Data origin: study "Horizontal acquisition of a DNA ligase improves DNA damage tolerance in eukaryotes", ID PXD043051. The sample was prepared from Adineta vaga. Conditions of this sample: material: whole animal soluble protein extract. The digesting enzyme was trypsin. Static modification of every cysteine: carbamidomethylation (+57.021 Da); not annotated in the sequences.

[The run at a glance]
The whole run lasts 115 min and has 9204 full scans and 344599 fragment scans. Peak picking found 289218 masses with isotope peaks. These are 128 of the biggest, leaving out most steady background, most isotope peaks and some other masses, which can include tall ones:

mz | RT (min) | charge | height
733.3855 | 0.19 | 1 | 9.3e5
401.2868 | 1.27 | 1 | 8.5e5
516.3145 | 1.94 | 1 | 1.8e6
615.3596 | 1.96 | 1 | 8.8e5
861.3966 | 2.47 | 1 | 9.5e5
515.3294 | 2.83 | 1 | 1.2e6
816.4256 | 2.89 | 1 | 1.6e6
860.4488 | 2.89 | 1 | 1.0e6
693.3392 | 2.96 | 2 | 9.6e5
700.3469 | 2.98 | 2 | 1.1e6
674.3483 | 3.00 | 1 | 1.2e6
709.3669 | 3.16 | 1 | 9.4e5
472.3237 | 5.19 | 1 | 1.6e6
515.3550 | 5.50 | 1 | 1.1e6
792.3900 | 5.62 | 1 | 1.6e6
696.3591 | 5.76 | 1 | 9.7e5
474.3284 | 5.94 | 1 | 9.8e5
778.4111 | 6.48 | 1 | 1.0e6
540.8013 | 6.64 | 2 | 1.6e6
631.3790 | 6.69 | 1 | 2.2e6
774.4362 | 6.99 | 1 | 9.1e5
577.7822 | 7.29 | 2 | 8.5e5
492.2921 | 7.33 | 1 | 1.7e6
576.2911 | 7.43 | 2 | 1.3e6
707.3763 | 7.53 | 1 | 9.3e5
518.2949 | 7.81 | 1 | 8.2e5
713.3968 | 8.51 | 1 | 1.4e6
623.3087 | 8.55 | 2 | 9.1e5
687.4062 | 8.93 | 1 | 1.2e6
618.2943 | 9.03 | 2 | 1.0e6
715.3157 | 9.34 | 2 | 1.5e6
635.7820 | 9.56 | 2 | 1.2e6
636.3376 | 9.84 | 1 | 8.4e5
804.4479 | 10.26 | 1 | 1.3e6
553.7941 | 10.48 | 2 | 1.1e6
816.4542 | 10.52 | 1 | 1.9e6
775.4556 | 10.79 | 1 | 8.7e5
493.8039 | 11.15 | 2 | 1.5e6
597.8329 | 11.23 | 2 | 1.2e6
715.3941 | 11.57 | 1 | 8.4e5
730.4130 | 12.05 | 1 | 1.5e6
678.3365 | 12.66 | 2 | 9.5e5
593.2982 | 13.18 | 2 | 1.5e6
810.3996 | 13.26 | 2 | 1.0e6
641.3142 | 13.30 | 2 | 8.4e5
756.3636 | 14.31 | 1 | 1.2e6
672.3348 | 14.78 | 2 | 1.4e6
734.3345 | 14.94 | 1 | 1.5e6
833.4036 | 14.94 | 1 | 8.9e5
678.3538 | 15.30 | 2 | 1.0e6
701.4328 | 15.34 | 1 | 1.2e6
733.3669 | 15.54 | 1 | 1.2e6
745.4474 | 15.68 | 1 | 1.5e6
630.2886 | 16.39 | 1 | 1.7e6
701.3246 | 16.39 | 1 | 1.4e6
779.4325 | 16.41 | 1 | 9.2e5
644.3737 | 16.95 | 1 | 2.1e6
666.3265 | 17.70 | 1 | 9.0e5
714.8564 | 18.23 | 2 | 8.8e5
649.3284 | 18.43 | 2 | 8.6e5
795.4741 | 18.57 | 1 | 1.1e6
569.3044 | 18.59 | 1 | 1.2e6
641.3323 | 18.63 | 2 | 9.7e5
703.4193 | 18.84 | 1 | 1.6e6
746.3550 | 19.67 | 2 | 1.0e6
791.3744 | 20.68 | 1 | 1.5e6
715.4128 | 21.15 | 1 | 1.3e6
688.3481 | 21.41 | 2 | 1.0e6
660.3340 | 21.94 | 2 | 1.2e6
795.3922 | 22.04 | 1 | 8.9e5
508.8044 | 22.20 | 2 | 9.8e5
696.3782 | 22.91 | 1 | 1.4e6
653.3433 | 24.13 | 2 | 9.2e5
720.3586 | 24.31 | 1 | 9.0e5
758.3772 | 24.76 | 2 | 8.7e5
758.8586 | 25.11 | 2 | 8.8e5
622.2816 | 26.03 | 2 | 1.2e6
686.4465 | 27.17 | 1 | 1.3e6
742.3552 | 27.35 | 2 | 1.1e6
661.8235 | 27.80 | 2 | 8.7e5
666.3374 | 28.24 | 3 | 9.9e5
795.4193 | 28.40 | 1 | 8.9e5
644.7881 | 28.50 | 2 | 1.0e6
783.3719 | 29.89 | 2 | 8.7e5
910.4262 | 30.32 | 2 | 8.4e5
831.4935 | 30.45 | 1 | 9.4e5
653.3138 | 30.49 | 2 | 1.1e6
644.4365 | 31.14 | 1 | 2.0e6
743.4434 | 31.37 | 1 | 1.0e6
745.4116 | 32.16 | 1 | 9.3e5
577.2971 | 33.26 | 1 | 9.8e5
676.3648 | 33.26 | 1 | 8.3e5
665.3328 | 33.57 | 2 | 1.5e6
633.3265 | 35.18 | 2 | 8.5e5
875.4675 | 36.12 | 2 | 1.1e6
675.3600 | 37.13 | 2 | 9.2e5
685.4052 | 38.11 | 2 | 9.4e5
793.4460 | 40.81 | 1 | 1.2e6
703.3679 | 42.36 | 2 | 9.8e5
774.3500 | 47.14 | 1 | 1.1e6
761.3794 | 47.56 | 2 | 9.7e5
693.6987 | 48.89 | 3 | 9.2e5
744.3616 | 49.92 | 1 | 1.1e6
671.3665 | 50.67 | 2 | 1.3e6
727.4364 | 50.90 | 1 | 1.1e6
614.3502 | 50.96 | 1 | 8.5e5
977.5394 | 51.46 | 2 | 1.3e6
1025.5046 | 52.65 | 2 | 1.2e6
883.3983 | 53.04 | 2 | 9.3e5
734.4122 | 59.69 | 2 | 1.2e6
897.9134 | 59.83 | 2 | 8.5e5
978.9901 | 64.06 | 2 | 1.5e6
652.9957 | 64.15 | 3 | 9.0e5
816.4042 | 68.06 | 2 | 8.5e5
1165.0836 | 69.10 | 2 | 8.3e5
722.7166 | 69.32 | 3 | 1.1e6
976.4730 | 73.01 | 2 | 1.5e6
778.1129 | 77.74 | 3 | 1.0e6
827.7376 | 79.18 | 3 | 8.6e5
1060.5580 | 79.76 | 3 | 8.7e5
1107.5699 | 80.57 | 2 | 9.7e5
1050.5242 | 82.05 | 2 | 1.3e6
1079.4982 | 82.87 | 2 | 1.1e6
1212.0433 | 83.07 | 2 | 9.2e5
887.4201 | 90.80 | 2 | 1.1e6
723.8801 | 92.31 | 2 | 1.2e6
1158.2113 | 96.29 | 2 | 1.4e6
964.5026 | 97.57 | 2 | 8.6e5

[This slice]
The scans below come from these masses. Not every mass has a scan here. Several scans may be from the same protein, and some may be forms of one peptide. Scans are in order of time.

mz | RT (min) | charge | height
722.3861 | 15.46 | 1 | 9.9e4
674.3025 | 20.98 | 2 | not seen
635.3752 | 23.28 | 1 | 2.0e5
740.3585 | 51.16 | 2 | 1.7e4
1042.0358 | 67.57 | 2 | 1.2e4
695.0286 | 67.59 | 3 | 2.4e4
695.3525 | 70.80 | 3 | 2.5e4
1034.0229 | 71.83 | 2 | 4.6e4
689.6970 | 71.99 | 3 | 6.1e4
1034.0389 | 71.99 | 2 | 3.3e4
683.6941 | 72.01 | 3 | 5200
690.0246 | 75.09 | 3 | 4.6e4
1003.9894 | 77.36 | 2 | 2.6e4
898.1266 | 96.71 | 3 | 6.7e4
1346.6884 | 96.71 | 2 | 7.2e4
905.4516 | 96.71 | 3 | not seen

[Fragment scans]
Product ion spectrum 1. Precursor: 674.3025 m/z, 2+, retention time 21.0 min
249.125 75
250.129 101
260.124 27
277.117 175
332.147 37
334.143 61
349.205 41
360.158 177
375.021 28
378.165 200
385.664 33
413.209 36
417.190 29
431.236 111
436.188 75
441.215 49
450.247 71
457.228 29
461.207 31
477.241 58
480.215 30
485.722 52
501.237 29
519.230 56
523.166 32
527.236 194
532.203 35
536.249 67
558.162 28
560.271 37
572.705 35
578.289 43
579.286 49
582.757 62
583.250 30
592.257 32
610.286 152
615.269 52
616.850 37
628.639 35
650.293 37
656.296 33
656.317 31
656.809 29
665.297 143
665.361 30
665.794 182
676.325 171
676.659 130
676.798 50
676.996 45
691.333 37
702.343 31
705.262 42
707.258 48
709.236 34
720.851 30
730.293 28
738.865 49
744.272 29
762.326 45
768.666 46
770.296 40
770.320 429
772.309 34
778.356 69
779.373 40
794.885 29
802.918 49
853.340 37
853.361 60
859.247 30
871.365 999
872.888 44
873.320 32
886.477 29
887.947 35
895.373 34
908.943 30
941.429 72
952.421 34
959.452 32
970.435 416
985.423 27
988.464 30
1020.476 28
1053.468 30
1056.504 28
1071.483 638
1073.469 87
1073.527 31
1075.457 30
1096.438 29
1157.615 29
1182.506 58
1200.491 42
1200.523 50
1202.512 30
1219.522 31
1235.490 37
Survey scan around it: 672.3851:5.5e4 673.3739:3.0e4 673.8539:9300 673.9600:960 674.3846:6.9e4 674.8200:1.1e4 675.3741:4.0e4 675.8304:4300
Interpretation: unknown

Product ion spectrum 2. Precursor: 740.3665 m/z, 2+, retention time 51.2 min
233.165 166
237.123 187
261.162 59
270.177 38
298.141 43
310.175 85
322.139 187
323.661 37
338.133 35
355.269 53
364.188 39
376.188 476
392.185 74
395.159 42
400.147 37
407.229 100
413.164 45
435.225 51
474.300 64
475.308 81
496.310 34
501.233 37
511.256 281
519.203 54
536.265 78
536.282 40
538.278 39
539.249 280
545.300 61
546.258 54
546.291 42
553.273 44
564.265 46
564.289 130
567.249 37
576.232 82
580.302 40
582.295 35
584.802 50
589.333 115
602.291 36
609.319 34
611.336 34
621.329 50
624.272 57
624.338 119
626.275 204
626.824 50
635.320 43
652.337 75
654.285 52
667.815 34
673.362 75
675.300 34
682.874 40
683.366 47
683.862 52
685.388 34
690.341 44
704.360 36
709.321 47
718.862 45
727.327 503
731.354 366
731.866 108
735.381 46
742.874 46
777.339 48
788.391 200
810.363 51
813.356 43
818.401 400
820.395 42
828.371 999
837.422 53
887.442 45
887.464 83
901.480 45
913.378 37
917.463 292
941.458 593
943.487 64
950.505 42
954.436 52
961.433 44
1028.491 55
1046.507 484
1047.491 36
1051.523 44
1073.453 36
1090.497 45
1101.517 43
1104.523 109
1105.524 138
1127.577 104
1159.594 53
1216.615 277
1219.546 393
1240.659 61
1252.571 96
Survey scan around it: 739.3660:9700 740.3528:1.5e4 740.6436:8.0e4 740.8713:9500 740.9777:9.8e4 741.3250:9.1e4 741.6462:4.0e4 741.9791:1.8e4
Interpretation: unassigned
Part of the spectrum fits: TYGIEVNDDSVIR, charge 2, m/z 740.87; its peaks: 322.14 is b3; 435.23 is b4; 474.30 is y4; 564.27 is b5; 589.33 is y5; 704.36 is y6; 818.40 is y7; 917.46 is y8; 1046.51 is y9; 1159.59 is y10; 1216.62 is y11

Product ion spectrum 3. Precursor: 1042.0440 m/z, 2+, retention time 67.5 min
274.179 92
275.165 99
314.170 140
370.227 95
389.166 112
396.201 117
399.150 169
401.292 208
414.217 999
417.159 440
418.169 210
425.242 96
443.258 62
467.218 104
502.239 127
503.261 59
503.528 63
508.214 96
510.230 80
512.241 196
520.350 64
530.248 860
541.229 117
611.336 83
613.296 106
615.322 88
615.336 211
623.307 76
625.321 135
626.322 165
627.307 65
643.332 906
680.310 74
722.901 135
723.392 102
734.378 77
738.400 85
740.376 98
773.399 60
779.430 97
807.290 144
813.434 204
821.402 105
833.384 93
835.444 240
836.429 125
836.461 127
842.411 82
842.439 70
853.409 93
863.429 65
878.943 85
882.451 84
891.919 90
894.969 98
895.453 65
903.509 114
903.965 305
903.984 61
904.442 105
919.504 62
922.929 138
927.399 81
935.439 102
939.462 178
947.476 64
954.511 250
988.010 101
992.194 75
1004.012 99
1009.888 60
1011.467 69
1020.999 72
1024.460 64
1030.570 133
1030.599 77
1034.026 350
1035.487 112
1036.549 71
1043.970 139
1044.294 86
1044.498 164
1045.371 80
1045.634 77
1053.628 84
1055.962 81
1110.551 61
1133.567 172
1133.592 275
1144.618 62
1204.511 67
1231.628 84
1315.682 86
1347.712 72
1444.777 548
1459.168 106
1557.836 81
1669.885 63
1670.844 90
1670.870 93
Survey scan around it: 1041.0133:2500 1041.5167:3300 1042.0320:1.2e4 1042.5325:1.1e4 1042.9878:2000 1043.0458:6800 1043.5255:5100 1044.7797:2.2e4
Interpretation: IYHPNINSNGAICLDILR (prob. 99%)
Peak annotations: 396.20 is b3-18; 401.29 is y3; 414.22 is b3; 502.24 is internal-ICLD; 625.32 is b5; 738.40 is b6; 833.38 is b15-17(2+); 835.44 is y15(2+); 894.97 is y16-18(2+); 895.45 is y16-17(2+); 903.97 is y16(2+); 939.46 is b8; 1030.57 is y9; 1035.49 is b9-18; 1110.55 is b10; 1144.62 is y10; 1231.63 is y11; 1669.89 is y15

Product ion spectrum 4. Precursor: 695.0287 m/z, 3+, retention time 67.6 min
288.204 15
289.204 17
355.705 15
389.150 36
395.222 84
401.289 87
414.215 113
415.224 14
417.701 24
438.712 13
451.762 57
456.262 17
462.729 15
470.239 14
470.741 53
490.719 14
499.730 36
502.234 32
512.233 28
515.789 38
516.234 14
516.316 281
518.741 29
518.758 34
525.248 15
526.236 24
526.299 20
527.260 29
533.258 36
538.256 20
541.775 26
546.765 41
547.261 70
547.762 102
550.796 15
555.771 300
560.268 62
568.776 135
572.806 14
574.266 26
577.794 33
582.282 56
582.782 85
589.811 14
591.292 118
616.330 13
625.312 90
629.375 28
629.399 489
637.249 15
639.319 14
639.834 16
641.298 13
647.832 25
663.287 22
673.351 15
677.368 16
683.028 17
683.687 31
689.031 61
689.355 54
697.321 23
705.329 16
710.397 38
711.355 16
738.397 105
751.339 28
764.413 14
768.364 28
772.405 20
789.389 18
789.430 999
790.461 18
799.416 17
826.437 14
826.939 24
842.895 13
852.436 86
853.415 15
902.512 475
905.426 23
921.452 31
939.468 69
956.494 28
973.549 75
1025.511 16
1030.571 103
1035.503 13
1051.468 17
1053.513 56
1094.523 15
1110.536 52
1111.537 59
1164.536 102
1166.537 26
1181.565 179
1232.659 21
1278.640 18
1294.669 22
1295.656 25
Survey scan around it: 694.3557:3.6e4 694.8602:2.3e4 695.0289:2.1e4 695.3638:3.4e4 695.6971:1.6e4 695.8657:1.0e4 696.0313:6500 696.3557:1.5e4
The same neutral mass as scan 3, at another charge and at about the same time. Recurring here: scan 3's b3, b5, b6, b8, b10, y3 and y9.
Interpretation: IYHPNINSNGAICLDILR (prob. 99%)
Peak annotations: 288.20 is y2; 389.15 is internal-CLD; 395.22 is y6(2+); 401.29 is y3; 414.22 is b3; 451.76 is y7(2+); 470.24 is b8(2+); 502.23 is internal-ICLD; 515.79 is y9(2+); 516.32 is y4; 518.74 is b9-17(2+); 527.26 is b9(2+); 546.77 is b10-18(2+); 547.26 is b10-17(2+); 555.77 is b10(2+); 572.81 is y10(2+); 582.28 is b11-18(2+); 582.78 is b11-17(2+); 591.29 is b11(2+); 616.33 is y11(2+); 625.31 is b5; 629.40 is y5; 639.32 is b12-17(2+); 647.83 is b12(2+); 673.35 is y12(2+); 689.03 is p-18(3+); 689.36 is p-17(3+); 710.40 is a6; 738.40 is b6; 772.41 is y6-17; 789.43 is y6; 826.44 is y15-18(2+); 826.94 is y15-17(2+); 852.44 is b7; 902.51 is y7; 921.45 is b8-18; 939.47 is b8; 973.55 is y8; 1030.57 is y9; 1035.50 is b9-18; 1053.51 is b9; 1110.54 is b10; 1111.54 is b10 iso1; 1164.54 is b11-17; 1181.57 is b11; 1294.67 is b12

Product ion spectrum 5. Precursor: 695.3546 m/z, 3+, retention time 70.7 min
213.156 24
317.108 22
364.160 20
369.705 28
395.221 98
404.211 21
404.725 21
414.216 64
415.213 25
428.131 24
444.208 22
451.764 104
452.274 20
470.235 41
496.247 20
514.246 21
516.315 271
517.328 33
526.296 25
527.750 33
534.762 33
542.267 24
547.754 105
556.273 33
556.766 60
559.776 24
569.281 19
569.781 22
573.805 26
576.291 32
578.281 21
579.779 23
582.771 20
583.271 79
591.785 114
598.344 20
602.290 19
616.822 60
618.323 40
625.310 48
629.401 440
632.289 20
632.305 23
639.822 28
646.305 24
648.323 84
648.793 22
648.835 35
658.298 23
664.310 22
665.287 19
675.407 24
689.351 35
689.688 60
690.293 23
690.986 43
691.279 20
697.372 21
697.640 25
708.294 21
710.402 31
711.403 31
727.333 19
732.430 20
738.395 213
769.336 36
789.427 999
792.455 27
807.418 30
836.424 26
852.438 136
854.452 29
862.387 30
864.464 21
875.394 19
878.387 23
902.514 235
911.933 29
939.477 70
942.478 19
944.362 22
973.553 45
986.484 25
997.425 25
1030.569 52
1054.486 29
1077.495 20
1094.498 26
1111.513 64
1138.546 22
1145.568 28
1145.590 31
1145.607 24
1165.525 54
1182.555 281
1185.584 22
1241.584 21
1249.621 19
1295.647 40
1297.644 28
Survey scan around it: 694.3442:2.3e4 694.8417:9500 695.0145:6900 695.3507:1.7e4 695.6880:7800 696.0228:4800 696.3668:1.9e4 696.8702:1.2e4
Against scan 3, this peptide measures about 0.97 Da heavier. Shared peaks include that scan's b3, b5, b6, b8 and y9. Moved by the same mass: that scan's b10 to 1111.51, y10 to 1145.59.
Interpretation: IYHPNINSN[+0.9840]GAICLDILR (prob. 99%)
Peak annotations: 317.11 is internal-NSN[+0.9840]; 369.71 is b6(2+); 395.22 is y6(2+); 414.22 is b3; 451.76 is y7(2+); 470.24 is b8(2+); 516.32 is y4; 527.75 is b9(2+); 547.75 is b10-17(2+); 582.77 is b11-18(2+); 583.27 is b11-17(2+); 591.79 is b11(2+); 616.82 is y11(2+); 625.31 is b5; 629.40 is y5; 639.82 is b12-17(2+); 648.32 is b12(2+); 689.35 is p-18(3+); 689.69 is p-17(3+); 710.40 is a6; 738.40 is b6; 789.43 is y6; 852.44 is b7; 902.51 is y7; 939.48 is b8; 973.55 is y8; 1030.57 is y9; 1054.49 is b9; 1094.50 is b10-17; 1111.51 is b10; 1145.59 is y10; 1165.53 is b11-17; 1182.56 is b11; 1295.65 is b12

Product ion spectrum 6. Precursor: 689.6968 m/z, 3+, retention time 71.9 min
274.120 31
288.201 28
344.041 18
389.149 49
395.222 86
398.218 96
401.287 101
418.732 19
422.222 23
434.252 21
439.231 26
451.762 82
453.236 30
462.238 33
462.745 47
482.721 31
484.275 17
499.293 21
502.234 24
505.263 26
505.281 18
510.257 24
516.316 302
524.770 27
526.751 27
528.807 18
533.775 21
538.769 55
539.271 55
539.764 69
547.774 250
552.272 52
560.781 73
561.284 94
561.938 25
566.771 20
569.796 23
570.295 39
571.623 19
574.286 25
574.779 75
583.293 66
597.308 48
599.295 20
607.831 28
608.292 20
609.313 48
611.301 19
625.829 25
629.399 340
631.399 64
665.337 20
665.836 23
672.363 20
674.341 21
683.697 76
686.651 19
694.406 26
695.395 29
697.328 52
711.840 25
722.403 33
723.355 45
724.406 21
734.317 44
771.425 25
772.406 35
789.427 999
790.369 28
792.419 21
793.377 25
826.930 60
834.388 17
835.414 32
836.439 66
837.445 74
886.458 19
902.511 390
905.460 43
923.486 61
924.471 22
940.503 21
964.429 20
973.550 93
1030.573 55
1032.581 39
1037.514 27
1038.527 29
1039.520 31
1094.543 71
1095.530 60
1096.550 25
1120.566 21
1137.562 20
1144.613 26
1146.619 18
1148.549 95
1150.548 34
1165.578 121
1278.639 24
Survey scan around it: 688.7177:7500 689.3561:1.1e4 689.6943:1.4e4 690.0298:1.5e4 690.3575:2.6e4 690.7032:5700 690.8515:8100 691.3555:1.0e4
Interpretation: IFHPNINSNGAICLDILR (prob. 99%)
Peak annotations: 274.12 is internal-IC; 288.20 is y2; 389.15 is internal-CLD; 395.22 is y6(2+); 398.22 is b3; 401.29 is y3; 418.73 is b7(2+); 439.23 is internal-PNIN; 451.76 is y7(2+); 453.24 is b8-18(2+); 462.24 is b8(2+); 499.29 is y4-17; 502.23 is internal-ICLD; 510.26 is b9-18(2+); 516.32 is y4; 538.77 is b10-18(2+); 539.27 is b10-18(2+) iso1; 547.77 is b10(2+); 574.29 is b11-18(2+); 574.78 is b11-17(2+); 583.29 is b11(2+); 609.31 is b5; 629.40 is y5; 683.70 is p-18(3+); 694.41 is a6; 722.40 is b6; 771.43 is y6-18; 772.41 is y6-17; 789.43 is y6; 826.93 is y15-17(2+); 836.44 is b7; 902.51 is y7; 905.46 is b8-18; 923.49 is b8; 973.55 is y8; 1030.57 is y9; 1037.51 is b9; 1094.54 is b10; 1144.61 is y10; 1148.55 is b11-17; 1165.58 is b11; 1278.64 is b12

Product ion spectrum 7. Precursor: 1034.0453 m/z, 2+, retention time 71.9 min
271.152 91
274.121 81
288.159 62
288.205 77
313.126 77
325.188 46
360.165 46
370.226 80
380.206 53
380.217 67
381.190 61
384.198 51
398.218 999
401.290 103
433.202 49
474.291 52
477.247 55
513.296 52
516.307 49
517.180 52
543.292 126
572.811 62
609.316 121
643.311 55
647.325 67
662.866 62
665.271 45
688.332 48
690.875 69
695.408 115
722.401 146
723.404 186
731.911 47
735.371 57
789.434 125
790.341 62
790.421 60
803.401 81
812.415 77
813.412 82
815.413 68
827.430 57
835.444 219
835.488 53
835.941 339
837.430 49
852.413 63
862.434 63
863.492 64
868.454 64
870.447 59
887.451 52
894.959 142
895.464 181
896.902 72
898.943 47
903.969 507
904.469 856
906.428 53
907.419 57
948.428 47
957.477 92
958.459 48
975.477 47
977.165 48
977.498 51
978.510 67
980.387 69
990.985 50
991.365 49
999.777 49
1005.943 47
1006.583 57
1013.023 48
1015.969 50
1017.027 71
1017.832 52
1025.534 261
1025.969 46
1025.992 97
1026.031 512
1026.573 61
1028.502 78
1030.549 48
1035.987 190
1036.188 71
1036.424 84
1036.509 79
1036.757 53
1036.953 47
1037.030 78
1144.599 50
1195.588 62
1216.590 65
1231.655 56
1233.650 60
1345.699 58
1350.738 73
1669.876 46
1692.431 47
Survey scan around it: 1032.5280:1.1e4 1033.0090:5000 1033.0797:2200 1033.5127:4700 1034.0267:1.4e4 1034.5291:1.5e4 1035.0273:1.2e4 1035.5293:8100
Same neutral mass as scan 6, in a different charge state and at about the same time. Shared peaks include that scan's b3, b5, b6, y2, y3, y4, y6 and y10.
Interpretation: IFHPNINSNGAICLDILR (prob. 99%)
Peak annotations: 288.21 is y2; 325.19 is internal-PNI; 370.23 is a3; 380.21 is b3-18; 398.22 is b3; 401.29 is y3; 516.31 is y4; 572.81 is y10(2+); 609.32 is b5; 722.40 is b6; 789.43 is y6; 835.44 is y15(2+); 835.94 is y15(2+) iso1; 894.96 is y16-18(2+); 895.46 is y16-17(2+); 903.97 is y16(2+); 904.47 is y16(2+) iso1; 977.50 is y17(2+); 1025.53 is p-17(2+); 1026.03 is p-17(2+) iso1; 1144.60 is y10; 1231.66 is y11; 1345.70 is y12; 1669.88 is y15

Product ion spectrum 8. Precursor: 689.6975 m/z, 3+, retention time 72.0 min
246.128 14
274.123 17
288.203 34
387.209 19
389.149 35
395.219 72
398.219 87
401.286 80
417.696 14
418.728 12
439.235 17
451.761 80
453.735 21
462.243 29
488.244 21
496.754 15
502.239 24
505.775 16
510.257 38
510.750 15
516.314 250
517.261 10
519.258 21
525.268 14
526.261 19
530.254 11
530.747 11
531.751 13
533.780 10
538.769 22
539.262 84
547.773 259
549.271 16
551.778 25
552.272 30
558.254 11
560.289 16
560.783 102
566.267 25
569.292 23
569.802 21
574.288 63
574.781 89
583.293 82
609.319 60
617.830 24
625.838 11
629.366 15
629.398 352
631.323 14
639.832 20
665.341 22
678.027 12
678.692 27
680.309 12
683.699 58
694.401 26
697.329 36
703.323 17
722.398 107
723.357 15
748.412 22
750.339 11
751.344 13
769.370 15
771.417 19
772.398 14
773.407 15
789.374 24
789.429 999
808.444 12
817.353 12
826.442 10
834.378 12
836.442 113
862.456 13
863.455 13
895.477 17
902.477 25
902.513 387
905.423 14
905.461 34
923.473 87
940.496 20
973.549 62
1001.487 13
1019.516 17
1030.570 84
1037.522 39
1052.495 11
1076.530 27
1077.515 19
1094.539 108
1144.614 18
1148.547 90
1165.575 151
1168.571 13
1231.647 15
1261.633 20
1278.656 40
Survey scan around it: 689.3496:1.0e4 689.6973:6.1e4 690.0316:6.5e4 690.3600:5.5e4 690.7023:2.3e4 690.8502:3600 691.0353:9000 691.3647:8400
Same precursor as scan 6 and at about the same time. Recurring here: scan 6's y5, y6, y6(2+), y7, y7(2+), y8, y9 and y10.
Interpretation: IFHPNINSNGAICLDILR (prob. 99%)
Peak annotations: 246.13 is internal-IC-28; 274.12 is internal-IC; 288.20 is y2; 387.21 is internal-ICL; 389.15 is internal-CLD; 395.22 is y6(2+); 398.22 is b3; 401.29 is y3; 418.73 is b7(2+); 451.76 is y7(2+); 462.24 is b8(2+); 510.26 is b9-18(2+); 510.75 is b9-17(2+); 516.31 is y4; 519.26 is b9(2+); 526.26 is internal-PNINS; 538.77 is b10-18(2+); 539.26 is b10-17(2+); 547.77 is b10(2+); 574.29 is b11-18(2+); 574.78 is b11-17(2+); 583.29 is b11(2+); 609.32 is b5; 629.40 is y5; 631.32 is b12-17(2+); 639.83 is b12(2+); 683.70 is p-18(3+); 694.40 is a6; 722.40 is b6; 771.42 is y6-18; 772.40 is y6-17; 789.43 is y6; 808.44 is a7; 836.44 is b7; 895.48 is a8; 902.51 is y7; 905.46 is b8-18; 923.47 is b8; 973.55 is y8; 1019.52 is b9-18; 1030.57 is y9; 1037.52 is b9; 1076.53 is b10-18; 1077.52 is b10-17; 1094.54 is b10; 1144.61 is y10; 1148.55 is b11-17; 1165.58 is b11; 1231.65 is y11; 1261.63 is b12-17; 1278.66 is b12

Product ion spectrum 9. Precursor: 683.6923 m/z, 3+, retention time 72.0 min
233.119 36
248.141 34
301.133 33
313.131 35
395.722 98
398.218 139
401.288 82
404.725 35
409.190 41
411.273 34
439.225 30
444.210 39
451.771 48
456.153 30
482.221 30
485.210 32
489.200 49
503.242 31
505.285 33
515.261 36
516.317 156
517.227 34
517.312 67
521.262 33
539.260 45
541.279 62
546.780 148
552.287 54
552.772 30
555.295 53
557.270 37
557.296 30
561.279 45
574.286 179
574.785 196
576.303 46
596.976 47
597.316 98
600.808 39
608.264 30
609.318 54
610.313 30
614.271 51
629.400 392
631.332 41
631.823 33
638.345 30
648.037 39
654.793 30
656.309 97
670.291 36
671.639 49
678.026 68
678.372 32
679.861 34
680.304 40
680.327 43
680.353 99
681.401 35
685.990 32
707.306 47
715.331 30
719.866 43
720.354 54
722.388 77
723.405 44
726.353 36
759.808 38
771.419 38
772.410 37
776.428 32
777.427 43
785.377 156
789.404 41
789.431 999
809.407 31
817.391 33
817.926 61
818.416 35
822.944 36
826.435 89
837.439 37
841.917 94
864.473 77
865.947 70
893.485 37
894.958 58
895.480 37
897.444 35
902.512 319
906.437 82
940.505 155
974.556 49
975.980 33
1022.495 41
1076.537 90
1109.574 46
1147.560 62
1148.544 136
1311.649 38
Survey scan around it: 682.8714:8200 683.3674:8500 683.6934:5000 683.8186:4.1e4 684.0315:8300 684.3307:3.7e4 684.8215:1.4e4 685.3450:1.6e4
Compared with scan 6, the neutral mass is about 18.01 Da lighter. Recurring here: scan 6's b3, b5, b6, y3, y4, y5, y6 and y7. Moved by the same mass, divided by the ion's charge: scan 6's b10 to 1076.54, b11 to 1147.56, b11(2+) to 574.29.
Interpretation: IFHPNINS[-18.0106]NGAICLDILR (prob. 75%)
Peak annotations: 248.14 is b4(2+); 398.22 is b3; 401.29 is y3; 516.32 is y4; 574.29 is b11(2+); 574.79 is b11(2+) iso1; 596.98 is y16(3+); 609.32 is b5; 629.40 is y5; 678.03 is p-17(3+); 722.39 is b6; 771.42 is y6-18; 772.41 is y6-17; 789.43 is y6; 817.93 is y15-17(2+); 818.42 is b7-18; 826.44 is y15(2+); 894.96 is y16(2+); 902.51 is y7; 1076.54 is b10; 1147.56 is b11

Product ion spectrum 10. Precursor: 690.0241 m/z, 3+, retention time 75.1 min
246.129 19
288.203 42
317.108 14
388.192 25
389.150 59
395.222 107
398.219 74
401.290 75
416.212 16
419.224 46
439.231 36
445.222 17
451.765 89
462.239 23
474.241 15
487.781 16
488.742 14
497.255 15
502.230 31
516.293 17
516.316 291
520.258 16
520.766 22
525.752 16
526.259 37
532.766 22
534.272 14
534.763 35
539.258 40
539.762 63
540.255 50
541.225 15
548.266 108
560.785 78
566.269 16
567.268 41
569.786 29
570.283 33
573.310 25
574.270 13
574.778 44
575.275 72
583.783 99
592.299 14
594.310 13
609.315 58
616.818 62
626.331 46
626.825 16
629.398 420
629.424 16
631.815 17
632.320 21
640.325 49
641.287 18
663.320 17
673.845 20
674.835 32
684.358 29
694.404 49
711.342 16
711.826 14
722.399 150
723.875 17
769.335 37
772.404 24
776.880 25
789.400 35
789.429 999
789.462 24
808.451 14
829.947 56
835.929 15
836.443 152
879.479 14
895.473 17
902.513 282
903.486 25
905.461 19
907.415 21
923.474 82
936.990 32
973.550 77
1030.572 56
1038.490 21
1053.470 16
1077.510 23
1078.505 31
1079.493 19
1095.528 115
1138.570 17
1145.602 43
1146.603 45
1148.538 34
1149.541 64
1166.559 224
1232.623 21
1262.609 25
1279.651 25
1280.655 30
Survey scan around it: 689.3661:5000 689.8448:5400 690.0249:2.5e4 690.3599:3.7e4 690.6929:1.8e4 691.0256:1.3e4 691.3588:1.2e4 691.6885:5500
Relative to scan 7, this peptide measures about 0.97 Da heavier. Recurring here: that scan's b3, b5, b6, y2, y3, y4 and y6. Shifted by that mass, divided by the ion's charge: scan 7's y10(2+) to 573.31, y11 to 1232.62, y15(2+) to 835.93.
Interpretation: IFHPNINSN[+0.9840]GAICLDILR (prob. 99%)
Peak annotations: 288.20 is y2; 317.11 is internal-NSN[+0.9840]; 389.15 is internal-CLD; 395.22 is y6(2+); 398.22 is b3; 401.29 is y3; 439.23 is internal-PNIN; 451.77 is y7(2+); 462.24 is b8(2+); 502.23 is internal-ICLD; 516.32 is y4; 526.26 is internal-PNINS; 539.26 is b10-18(2+); 548.27 is b10(2+); 573.31 is y10(2+); 574.78 is b11-18(2+); 575.28 is b11-17(2+); 583.78 is b11(2+); 609.32 is b5; 616.82 is y11(2+); 629.40 is y5; 631.82 is b12-17(2+); 632.32 is b12-17(2+) iso1; 640.33 is b12(2+); 641.29 is internal-PNINSN[+0.9840]; 673.85 is y12(2+); 684.36 is p-17(3+); 694.40 is a6; 711.34 is b13-18(2+); 711.83 is b13-17(2+); 722.40 is b6; 772.40 is y6-17; 776.88 is b14(2+); 789.43 is y6; 808.45 is a7; 835.93 is y15(2+); 836.44 is b7; 895.47 is a8; 902.51 is y7; 905.46 is b8-18; 923.47 is b8; 973.55 is y8; 1030.57 is y9; 1038.49 is b9; 1077.51 is b10-18; 1078.51 is b10-17; 1095.53 is b10; 1138.57 is a11; 1145.60 is y10; 1146.60 is y10 iso1; 1148.54 is b11-18; 1149.54 is b11-17; 1166.56 is b11; 1232.62 is y11; 1262.61 is b12-17; 1279.65 is b12; 1280.66 is b12 iso1

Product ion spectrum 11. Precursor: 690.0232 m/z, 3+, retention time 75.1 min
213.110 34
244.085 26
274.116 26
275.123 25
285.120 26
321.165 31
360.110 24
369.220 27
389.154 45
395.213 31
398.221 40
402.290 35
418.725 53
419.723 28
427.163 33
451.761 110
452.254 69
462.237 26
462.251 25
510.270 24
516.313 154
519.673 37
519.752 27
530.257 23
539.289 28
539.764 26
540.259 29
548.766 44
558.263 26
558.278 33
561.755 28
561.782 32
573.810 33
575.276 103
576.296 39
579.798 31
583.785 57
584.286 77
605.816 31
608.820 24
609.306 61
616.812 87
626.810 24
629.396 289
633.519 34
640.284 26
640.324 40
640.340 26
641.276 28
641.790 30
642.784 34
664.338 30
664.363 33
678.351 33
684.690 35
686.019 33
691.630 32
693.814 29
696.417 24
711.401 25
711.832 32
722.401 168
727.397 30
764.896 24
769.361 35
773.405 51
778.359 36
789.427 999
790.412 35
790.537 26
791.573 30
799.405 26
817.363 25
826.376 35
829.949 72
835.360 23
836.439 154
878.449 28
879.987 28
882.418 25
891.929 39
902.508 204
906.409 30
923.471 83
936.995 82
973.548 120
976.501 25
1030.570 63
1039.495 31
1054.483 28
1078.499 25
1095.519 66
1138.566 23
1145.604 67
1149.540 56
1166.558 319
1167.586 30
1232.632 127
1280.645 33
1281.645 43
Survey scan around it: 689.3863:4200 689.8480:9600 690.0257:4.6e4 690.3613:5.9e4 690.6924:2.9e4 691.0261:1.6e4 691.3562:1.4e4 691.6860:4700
Same precursor as scan 10 and at about the same time. Shared peaks include that scan's y6(2+), y7, y7(2+), y8, y9, y10, y11 and y11(2+).
Interpretation: IFHPNINSN[+0.9840]GAICLDILR (prob. 99%)
Peak annotations: 395.21 is y6(2+); 398.22 is b3; 418.73 is b7(2+); 451.76 is y7(2+); 462.24 is b8(2+); 516.31 is y4; 519.75 is b9(2+); 575.28 is b11-17(2+); 583.79 is b11(2+); 584.29 is b11(2+) iso1; 609.31 is b5; 616.81 is y11(2+); 629.40 is y5; 640.32 is b12(2+); 711.83 is b13-17(2+); 722.40 is b6; 789.43 is y6; 836.44 is b7; 882.42 is b16-17(2+); 902.51 is y7; 923.47 is b8; 973.55 is y8; 1030.57 is y9; 1078.50 is b10-17; 1095.52 is b10; 1138.57 is a11; 1145.60 is y10; 1149.54 is b11-17; 1166.56 is b11; 1232.63 is y11

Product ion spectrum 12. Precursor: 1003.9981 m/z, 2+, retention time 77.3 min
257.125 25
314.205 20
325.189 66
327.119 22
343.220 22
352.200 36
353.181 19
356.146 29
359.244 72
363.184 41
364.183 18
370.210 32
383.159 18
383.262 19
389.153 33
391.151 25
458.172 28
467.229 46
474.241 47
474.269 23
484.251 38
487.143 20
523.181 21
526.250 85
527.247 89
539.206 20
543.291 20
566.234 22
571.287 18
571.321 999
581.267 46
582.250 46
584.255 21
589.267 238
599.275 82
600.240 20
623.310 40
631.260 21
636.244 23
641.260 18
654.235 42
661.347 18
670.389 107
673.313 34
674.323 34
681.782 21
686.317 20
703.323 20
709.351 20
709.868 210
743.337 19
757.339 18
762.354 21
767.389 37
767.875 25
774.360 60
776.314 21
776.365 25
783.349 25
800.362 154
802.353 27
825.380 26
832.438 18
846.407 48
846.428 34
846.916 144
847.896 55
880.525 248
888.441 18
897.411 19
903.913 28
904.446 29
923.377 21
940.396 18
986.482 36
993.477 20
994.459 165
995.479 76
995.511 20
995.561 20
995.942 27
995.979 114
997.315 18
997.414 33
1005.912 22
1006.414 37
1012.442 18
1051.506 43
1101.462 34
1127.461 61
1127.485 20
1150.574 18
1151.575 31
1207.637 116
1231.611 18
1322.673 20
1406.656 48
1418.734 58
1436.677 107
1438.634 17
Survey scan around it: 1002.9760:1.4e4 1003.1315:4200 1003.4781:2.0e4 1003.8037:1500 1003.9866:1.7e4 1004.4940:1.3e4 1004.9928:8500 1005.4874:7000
Interpretation: SLLCDPNPDDPLVPDIAR (prob. 99%)
Peak annotations: 314.21 is b3; 359.24 is y3; 389.15 is internal-LCD; 474.24 is b4; 474.27 is y4; 571.32 is y5; 589.27 is b5; 661.35 is y12(2+); 670.39 is y6; 686.32 is b6; 709.87 is y13(2+); 767.39 is y14(2+); 800.36 is b7; 880.53 is y8; 897.41 is b8; 995.48 is p-17(2+); 995.56 is y9; 1012.44 is b9; 1127.46 is b10; 1207.64 is y11; 1418.73 is y13; 1436.68 is b13

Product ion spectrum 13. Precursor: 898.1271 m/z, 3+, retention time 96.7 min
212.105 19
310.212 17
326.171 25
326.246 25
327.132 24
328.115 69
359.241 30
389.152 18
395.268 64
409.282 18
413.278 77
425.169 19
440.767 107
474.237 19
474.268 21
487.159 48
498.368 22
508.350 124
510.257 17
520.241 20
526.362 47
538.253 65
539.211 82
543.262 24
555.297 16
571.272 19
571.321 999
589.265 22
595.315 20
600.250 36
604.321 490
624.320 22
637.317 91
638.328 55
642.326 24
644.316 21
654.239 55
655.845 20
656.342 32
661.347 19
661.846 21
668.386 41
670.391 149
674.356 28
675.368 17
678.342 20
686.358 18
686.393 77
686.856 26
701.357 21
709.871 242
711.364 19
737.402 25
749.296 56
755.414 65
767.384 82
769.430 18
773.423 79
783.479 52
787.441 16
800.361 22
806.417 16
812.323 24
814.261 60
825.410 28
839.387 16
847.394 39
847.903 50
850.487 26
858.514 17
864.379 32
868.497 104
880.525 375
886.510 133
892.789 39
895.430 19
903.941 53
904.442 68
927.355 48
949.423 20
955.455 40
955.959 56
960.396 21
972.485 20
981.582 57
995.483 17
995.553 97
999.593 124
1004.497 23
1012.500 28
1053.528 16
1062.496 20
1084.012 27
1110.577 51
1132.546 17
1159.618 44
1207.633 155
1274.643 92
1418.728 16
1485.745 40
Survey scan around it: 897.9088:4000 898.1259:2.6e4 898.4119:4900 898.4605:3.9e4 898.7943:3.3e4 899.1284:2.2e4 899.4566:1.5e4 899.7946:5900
Against scan 12, the neutral mass is about 685.38 Da heavier. Shared peaks include that scan's y6, y8, y9, y11, y12(2+), y13, y13(2+) and y14(2+). Shifted by that mass: that scan's b3 to 999.59 (b9 here), b4 to 1159.62 (b10 here), b5 to 1274.64 (b11 here), b7 to 1485.75 (b13 here).
Interpretation: VLLSICSLLCDPNPDDPLVPDIAR (prob. 99%)
Peak annotations: 212.11 is internal-PN; 310.21 is internal-PLV; 326.17 is internal-DPL; 326.25 is b3; 327.13 is internal-DPN; 328.12 is internal-PDD; 359.24 is y3; 389.15 is internal-LCD; 395.27 is b4-18; 413.28 is b4; 425.17 is internal-PDDP; 440.77 is y8(2+); 474.24 is internal-LSIC; 474.27 is y4; 487.16 is internal-CDPN; 498.37 is a5; 508.35 is b5-18; 526.36 is b5; 538.25 is internal-PDDPL; 539.21 is internal-PNPDD; 571.32 is y5; 595.32 is y11-18(2+); 604.32 is y11(2+); 637.32 is internal-PDDPLV; 661.35 is y12(2+); 661.85 is y12(2+) iso1; 668.39 is b6-18; 670.39 is y6; 686.39 is b6; 701.36 is y13-17(2+); 709.87 is y13(2+); 755.41 is b7-18; 767.38 is y14(2+); 773.42 is b7; 783.48 is y7; 847.39 is y15(2+); 847.90 is y15(2+) iso1; 858.51 is a8; 868.50 is b8-18; 880.53 is y8; 886.51 is b8; 895.43 is y16-17(2+); 903.94 is y16(2+); 904.44 is y16(2+) iso1; 981.58 is b9-18; 995.48 is y18-17(2+); 995.55 is y9; 999.59 is b9; 1084.01 is y19(2+); 1110.58 is y10; 1159.62 is b10; 1207.63 is y11; 1274.64 is b11; 1418.73 is y13; 1485.75 is b13

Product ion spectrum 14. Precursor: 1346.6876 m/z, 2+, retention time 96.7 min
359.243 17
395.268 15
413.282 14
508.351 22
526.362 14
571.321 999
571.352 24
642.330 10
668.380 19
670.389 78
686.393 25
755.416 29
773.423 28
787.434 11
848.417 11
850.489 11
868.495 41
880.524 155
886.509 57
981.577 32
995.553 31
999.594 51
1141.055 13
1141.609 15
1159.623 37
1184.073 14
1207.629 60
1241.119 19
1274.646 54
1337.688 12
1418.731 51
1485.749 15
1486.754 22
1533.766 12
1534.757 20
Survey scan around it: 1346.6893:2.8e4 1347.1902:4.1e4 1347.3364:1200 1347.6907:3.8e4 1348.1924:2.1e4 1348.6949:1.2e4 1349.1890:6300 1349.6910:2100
The same neutral mass as scan 13, in a different charge state and at about the same time. Recurring here: scan 13's b13, y3, y5, y6, y8, y9, y11 and y13.
Interpretation: VLLSICSLLCDPNPDDPLVPDIAR (prob. 99%)
Peak annotations: 359.24 is y3; 395.27 is b4-18; 508.35 is b5-18; 526.36 is b5; 571.32 is y5; 668.38 is b6-18; 670.39 is y6; 686.39 is b6; 755.42 is b7-18; 773.42 is b7; 868.50 is b8-18; 880.52 is y8; 886.51 is b8; 981.58 is b9-18; 995.55 is y9; 999.59 is b9; 1141.61 is b10-18; 1159.62 is b10; 1184.07 is y21(2+); 1207.63 is y11; 1274.65 is b11; 1337.69 is p-18(2+); 1418.73 is y13; 1485.75 is b13; 1486.75 is b13 iso1; 1533.77 is y14; 1534.76 is y14 iso1

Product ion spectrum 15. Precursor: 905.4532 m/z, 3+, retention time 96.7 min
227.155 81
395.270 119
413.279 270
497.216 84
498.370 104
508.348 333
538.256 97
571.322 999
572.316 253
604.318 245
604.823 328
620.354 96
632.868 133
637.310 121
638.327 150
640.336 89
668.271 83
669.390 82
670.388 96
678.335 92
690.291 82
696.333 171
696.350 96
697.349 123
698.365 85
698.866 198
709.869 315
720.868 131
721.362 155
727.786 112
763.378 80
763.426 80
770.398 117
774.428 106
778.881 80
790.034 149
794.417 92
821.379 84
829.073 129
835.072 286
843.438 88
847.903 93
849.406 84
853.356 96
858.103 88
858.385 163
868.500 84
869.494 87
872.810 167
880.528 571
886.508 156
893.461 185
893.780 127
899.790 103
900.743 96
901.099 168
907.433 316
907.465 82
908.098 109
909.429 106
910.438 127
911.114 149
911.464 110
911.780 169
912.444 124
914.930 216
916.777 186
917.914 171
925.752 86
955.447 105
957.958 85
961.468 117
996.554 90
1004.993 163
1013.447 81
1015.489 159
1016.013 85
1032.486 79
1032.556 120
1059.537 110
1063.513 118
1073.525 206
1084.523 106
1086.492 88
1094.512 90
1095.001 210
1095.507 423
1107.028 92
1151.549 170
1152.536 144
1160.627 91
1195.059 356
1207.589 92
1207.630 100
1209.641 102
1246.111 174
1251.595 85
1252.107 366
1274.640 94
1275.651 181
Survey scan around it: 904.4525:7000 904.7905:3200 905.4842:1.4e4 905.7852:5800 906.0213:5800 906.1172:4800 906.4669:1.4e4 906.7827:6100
Interpretation: VLLSICSLLCDPNPDDPLVPDIAR, carrying a sodium ion in place of a proton (+21.982 Da) at an undetermined site (prob. 40%)
Peak annotations: 395.27 is b4-18; 413.28 is b4; 508.35 is b5-18; 571.32 is y5; 604.32 is y11(2+); 604.82 is y11(2+) iso1; 670.39 is y6; 709.87 is y13(2+); 858.39 is y15(2+); 868.50 is b8-18; 880.53 is y8; 886.51 is b8; 899.79 is p-17(3+); 914.93 is y16(2+); 1086.49 is y19-17(2+); 1095.00 is y19(2+); 1095.51 is y19(2+) iso1; 1151.55 is y20(2+); 1195.06 is y21(2+); 1207.63 is y11; 1251.60 is y22(2+)

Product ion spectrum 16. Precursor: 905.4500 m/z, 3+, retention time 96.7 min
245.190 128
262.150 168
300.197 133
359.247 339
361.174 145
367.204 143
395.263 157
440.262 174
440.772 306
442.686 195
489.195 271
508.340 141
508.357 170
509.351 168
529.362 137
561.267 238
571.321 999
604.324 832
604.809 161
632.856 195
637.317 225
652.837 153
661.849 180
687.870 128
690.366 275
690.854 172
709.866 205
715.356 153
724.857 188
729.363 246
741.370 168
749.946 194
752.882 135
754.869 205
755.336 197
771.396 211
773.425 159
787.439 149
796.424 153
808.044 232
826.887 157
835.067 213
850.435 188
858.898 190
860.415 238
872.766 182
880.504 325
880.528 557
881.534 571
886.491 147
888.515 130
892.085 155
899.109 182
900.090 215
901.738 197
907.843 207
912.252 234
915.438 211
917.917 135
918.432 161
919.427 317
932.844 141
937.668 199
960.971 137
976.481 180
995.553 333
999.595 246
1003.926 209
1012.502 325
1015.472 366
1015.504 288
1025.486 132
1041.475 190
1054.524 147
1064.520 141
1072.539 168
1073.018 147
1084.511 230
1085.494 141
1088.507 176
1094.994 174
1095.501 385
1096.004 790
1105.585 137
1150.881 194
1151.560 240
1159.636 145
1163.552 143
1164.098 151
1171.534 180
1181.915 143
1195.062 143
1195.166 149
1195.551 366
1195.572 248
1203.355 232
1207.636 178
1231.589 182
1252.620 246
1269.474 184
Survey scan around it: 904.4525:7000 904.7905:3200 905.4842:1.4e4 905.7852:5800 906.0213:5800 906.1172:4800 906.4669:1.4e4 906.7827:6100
Against scan 14, the neutral mass is about 21.97 Da heavier. Recurring here: scan 14's b8, b9, b10, y3, y5, y8, y9 and y11. Moved by the same mass, divided by the ion's charge: that scan's y21(2+) to 1195.06.
Interpretation: VLLSICSLLCDPNPDDPLVPDIAR and a sodium ion in place of a proton (+21.982 Da), position not fixed by the fragments (prob. 90%)
Peak annotations: 359.25 is y3; 395.26 is b4-18; 440.77 is y8(2+); 508.36 is b5-18; 571.32 is y5; 604.32 is y11(2+); 637.32 is internal-PDDPLV; 652.84 is y12-17(2+); 709.87 is y13(2+); 773.43 is b7; 880.53 is y8; 881.53 is y8 iso1; 886.49 is b8; 995.55 is y9; 999.60 is b9; 1094.99 is y19(2+); 1095.50 is y19(2+) iso1; 1096.00 is y19(2+) iso2; 1151.56 is y20(2+); 1159.64 is b10; 1195.06 is y21(2+); 1195.57 is y21(2+) iso1; 1207.64 is y11

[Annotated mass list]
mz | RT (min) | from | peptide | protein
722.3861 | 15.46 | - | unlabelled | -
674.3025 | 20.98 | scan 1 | unlabelled | -
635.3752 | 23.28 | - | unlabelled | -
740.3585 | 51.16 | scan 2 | unlabelled | -
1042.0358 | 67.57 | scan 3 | IYHPNINSNGAICLDILR | a variant or close relative of UBC core domain-containing protein (A0A819EKW2)
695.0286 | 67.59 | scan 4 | IYHPNINSNGAICLDILR | a variant or close relative of UBC core domain-containing protein (A0A819EKW2)
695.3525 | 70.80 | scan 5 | IYHPNINSN[+0.9840]GAICLDILR | a variant or close relative of UBC core domain-containing protein (A0A819EKW2)
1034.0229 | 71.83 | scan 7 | IFHPNINSNGAICLDILR | UBC core domain-containing protein (A0A819EKW2)
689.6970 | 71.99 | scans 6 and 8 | IFHPNINSNGAICLDILR | UBC core domain-containing protein (A0A819EKW2)
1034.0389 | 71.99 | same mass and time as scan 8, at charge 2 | IFHPNINSNGAICLDILR | UBC core domain-containing protein (A0A819EKW2)
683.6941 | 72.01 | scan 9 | IFHPNINS[-18.0106]NGAICLDILR (uncertain) | UBC core domain-containing protein (A0A819EKW2), if the peptide is right
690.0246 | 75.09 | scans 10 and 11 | IFHPNINSN[+0.9840]GAICLDILR | UBC core domain-containing protein (A0A819EKW2)
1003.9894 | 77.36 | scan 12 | SLLCDPNPDDPLVPDIAR | UBC core domain-containing protein (A0A819EKW2)
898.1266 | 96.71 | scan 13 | VLLSICSLLCDPNPDDPLVPDIAR | UBC core domain-containing protein (A0A819EKW2)
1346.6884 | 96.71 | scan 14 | VLLSICSLLCDPNPDDPLVPDIAR | UBC core domain-containing protein (A0A819EKW2)
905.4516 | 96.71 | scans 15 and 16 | VLLSICSLLCDPNPDDPLVPDIAR with a sodium ion in place of a proton (+21.982 Da) (unlocalised) | UBC core domain-containing protein (A0A819EKW2)

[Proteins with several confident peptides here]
- Scans 3, 4, 5, 6, 7, 8, 10, 11, 12, 13, 14 and 16: 4 peptides of UBC core domain-containing protein (KXQ929_LOCUS20134, A0A819EKW2, Adineta steineri) or of its close relatives. Scans 9 and 15 may belong here too.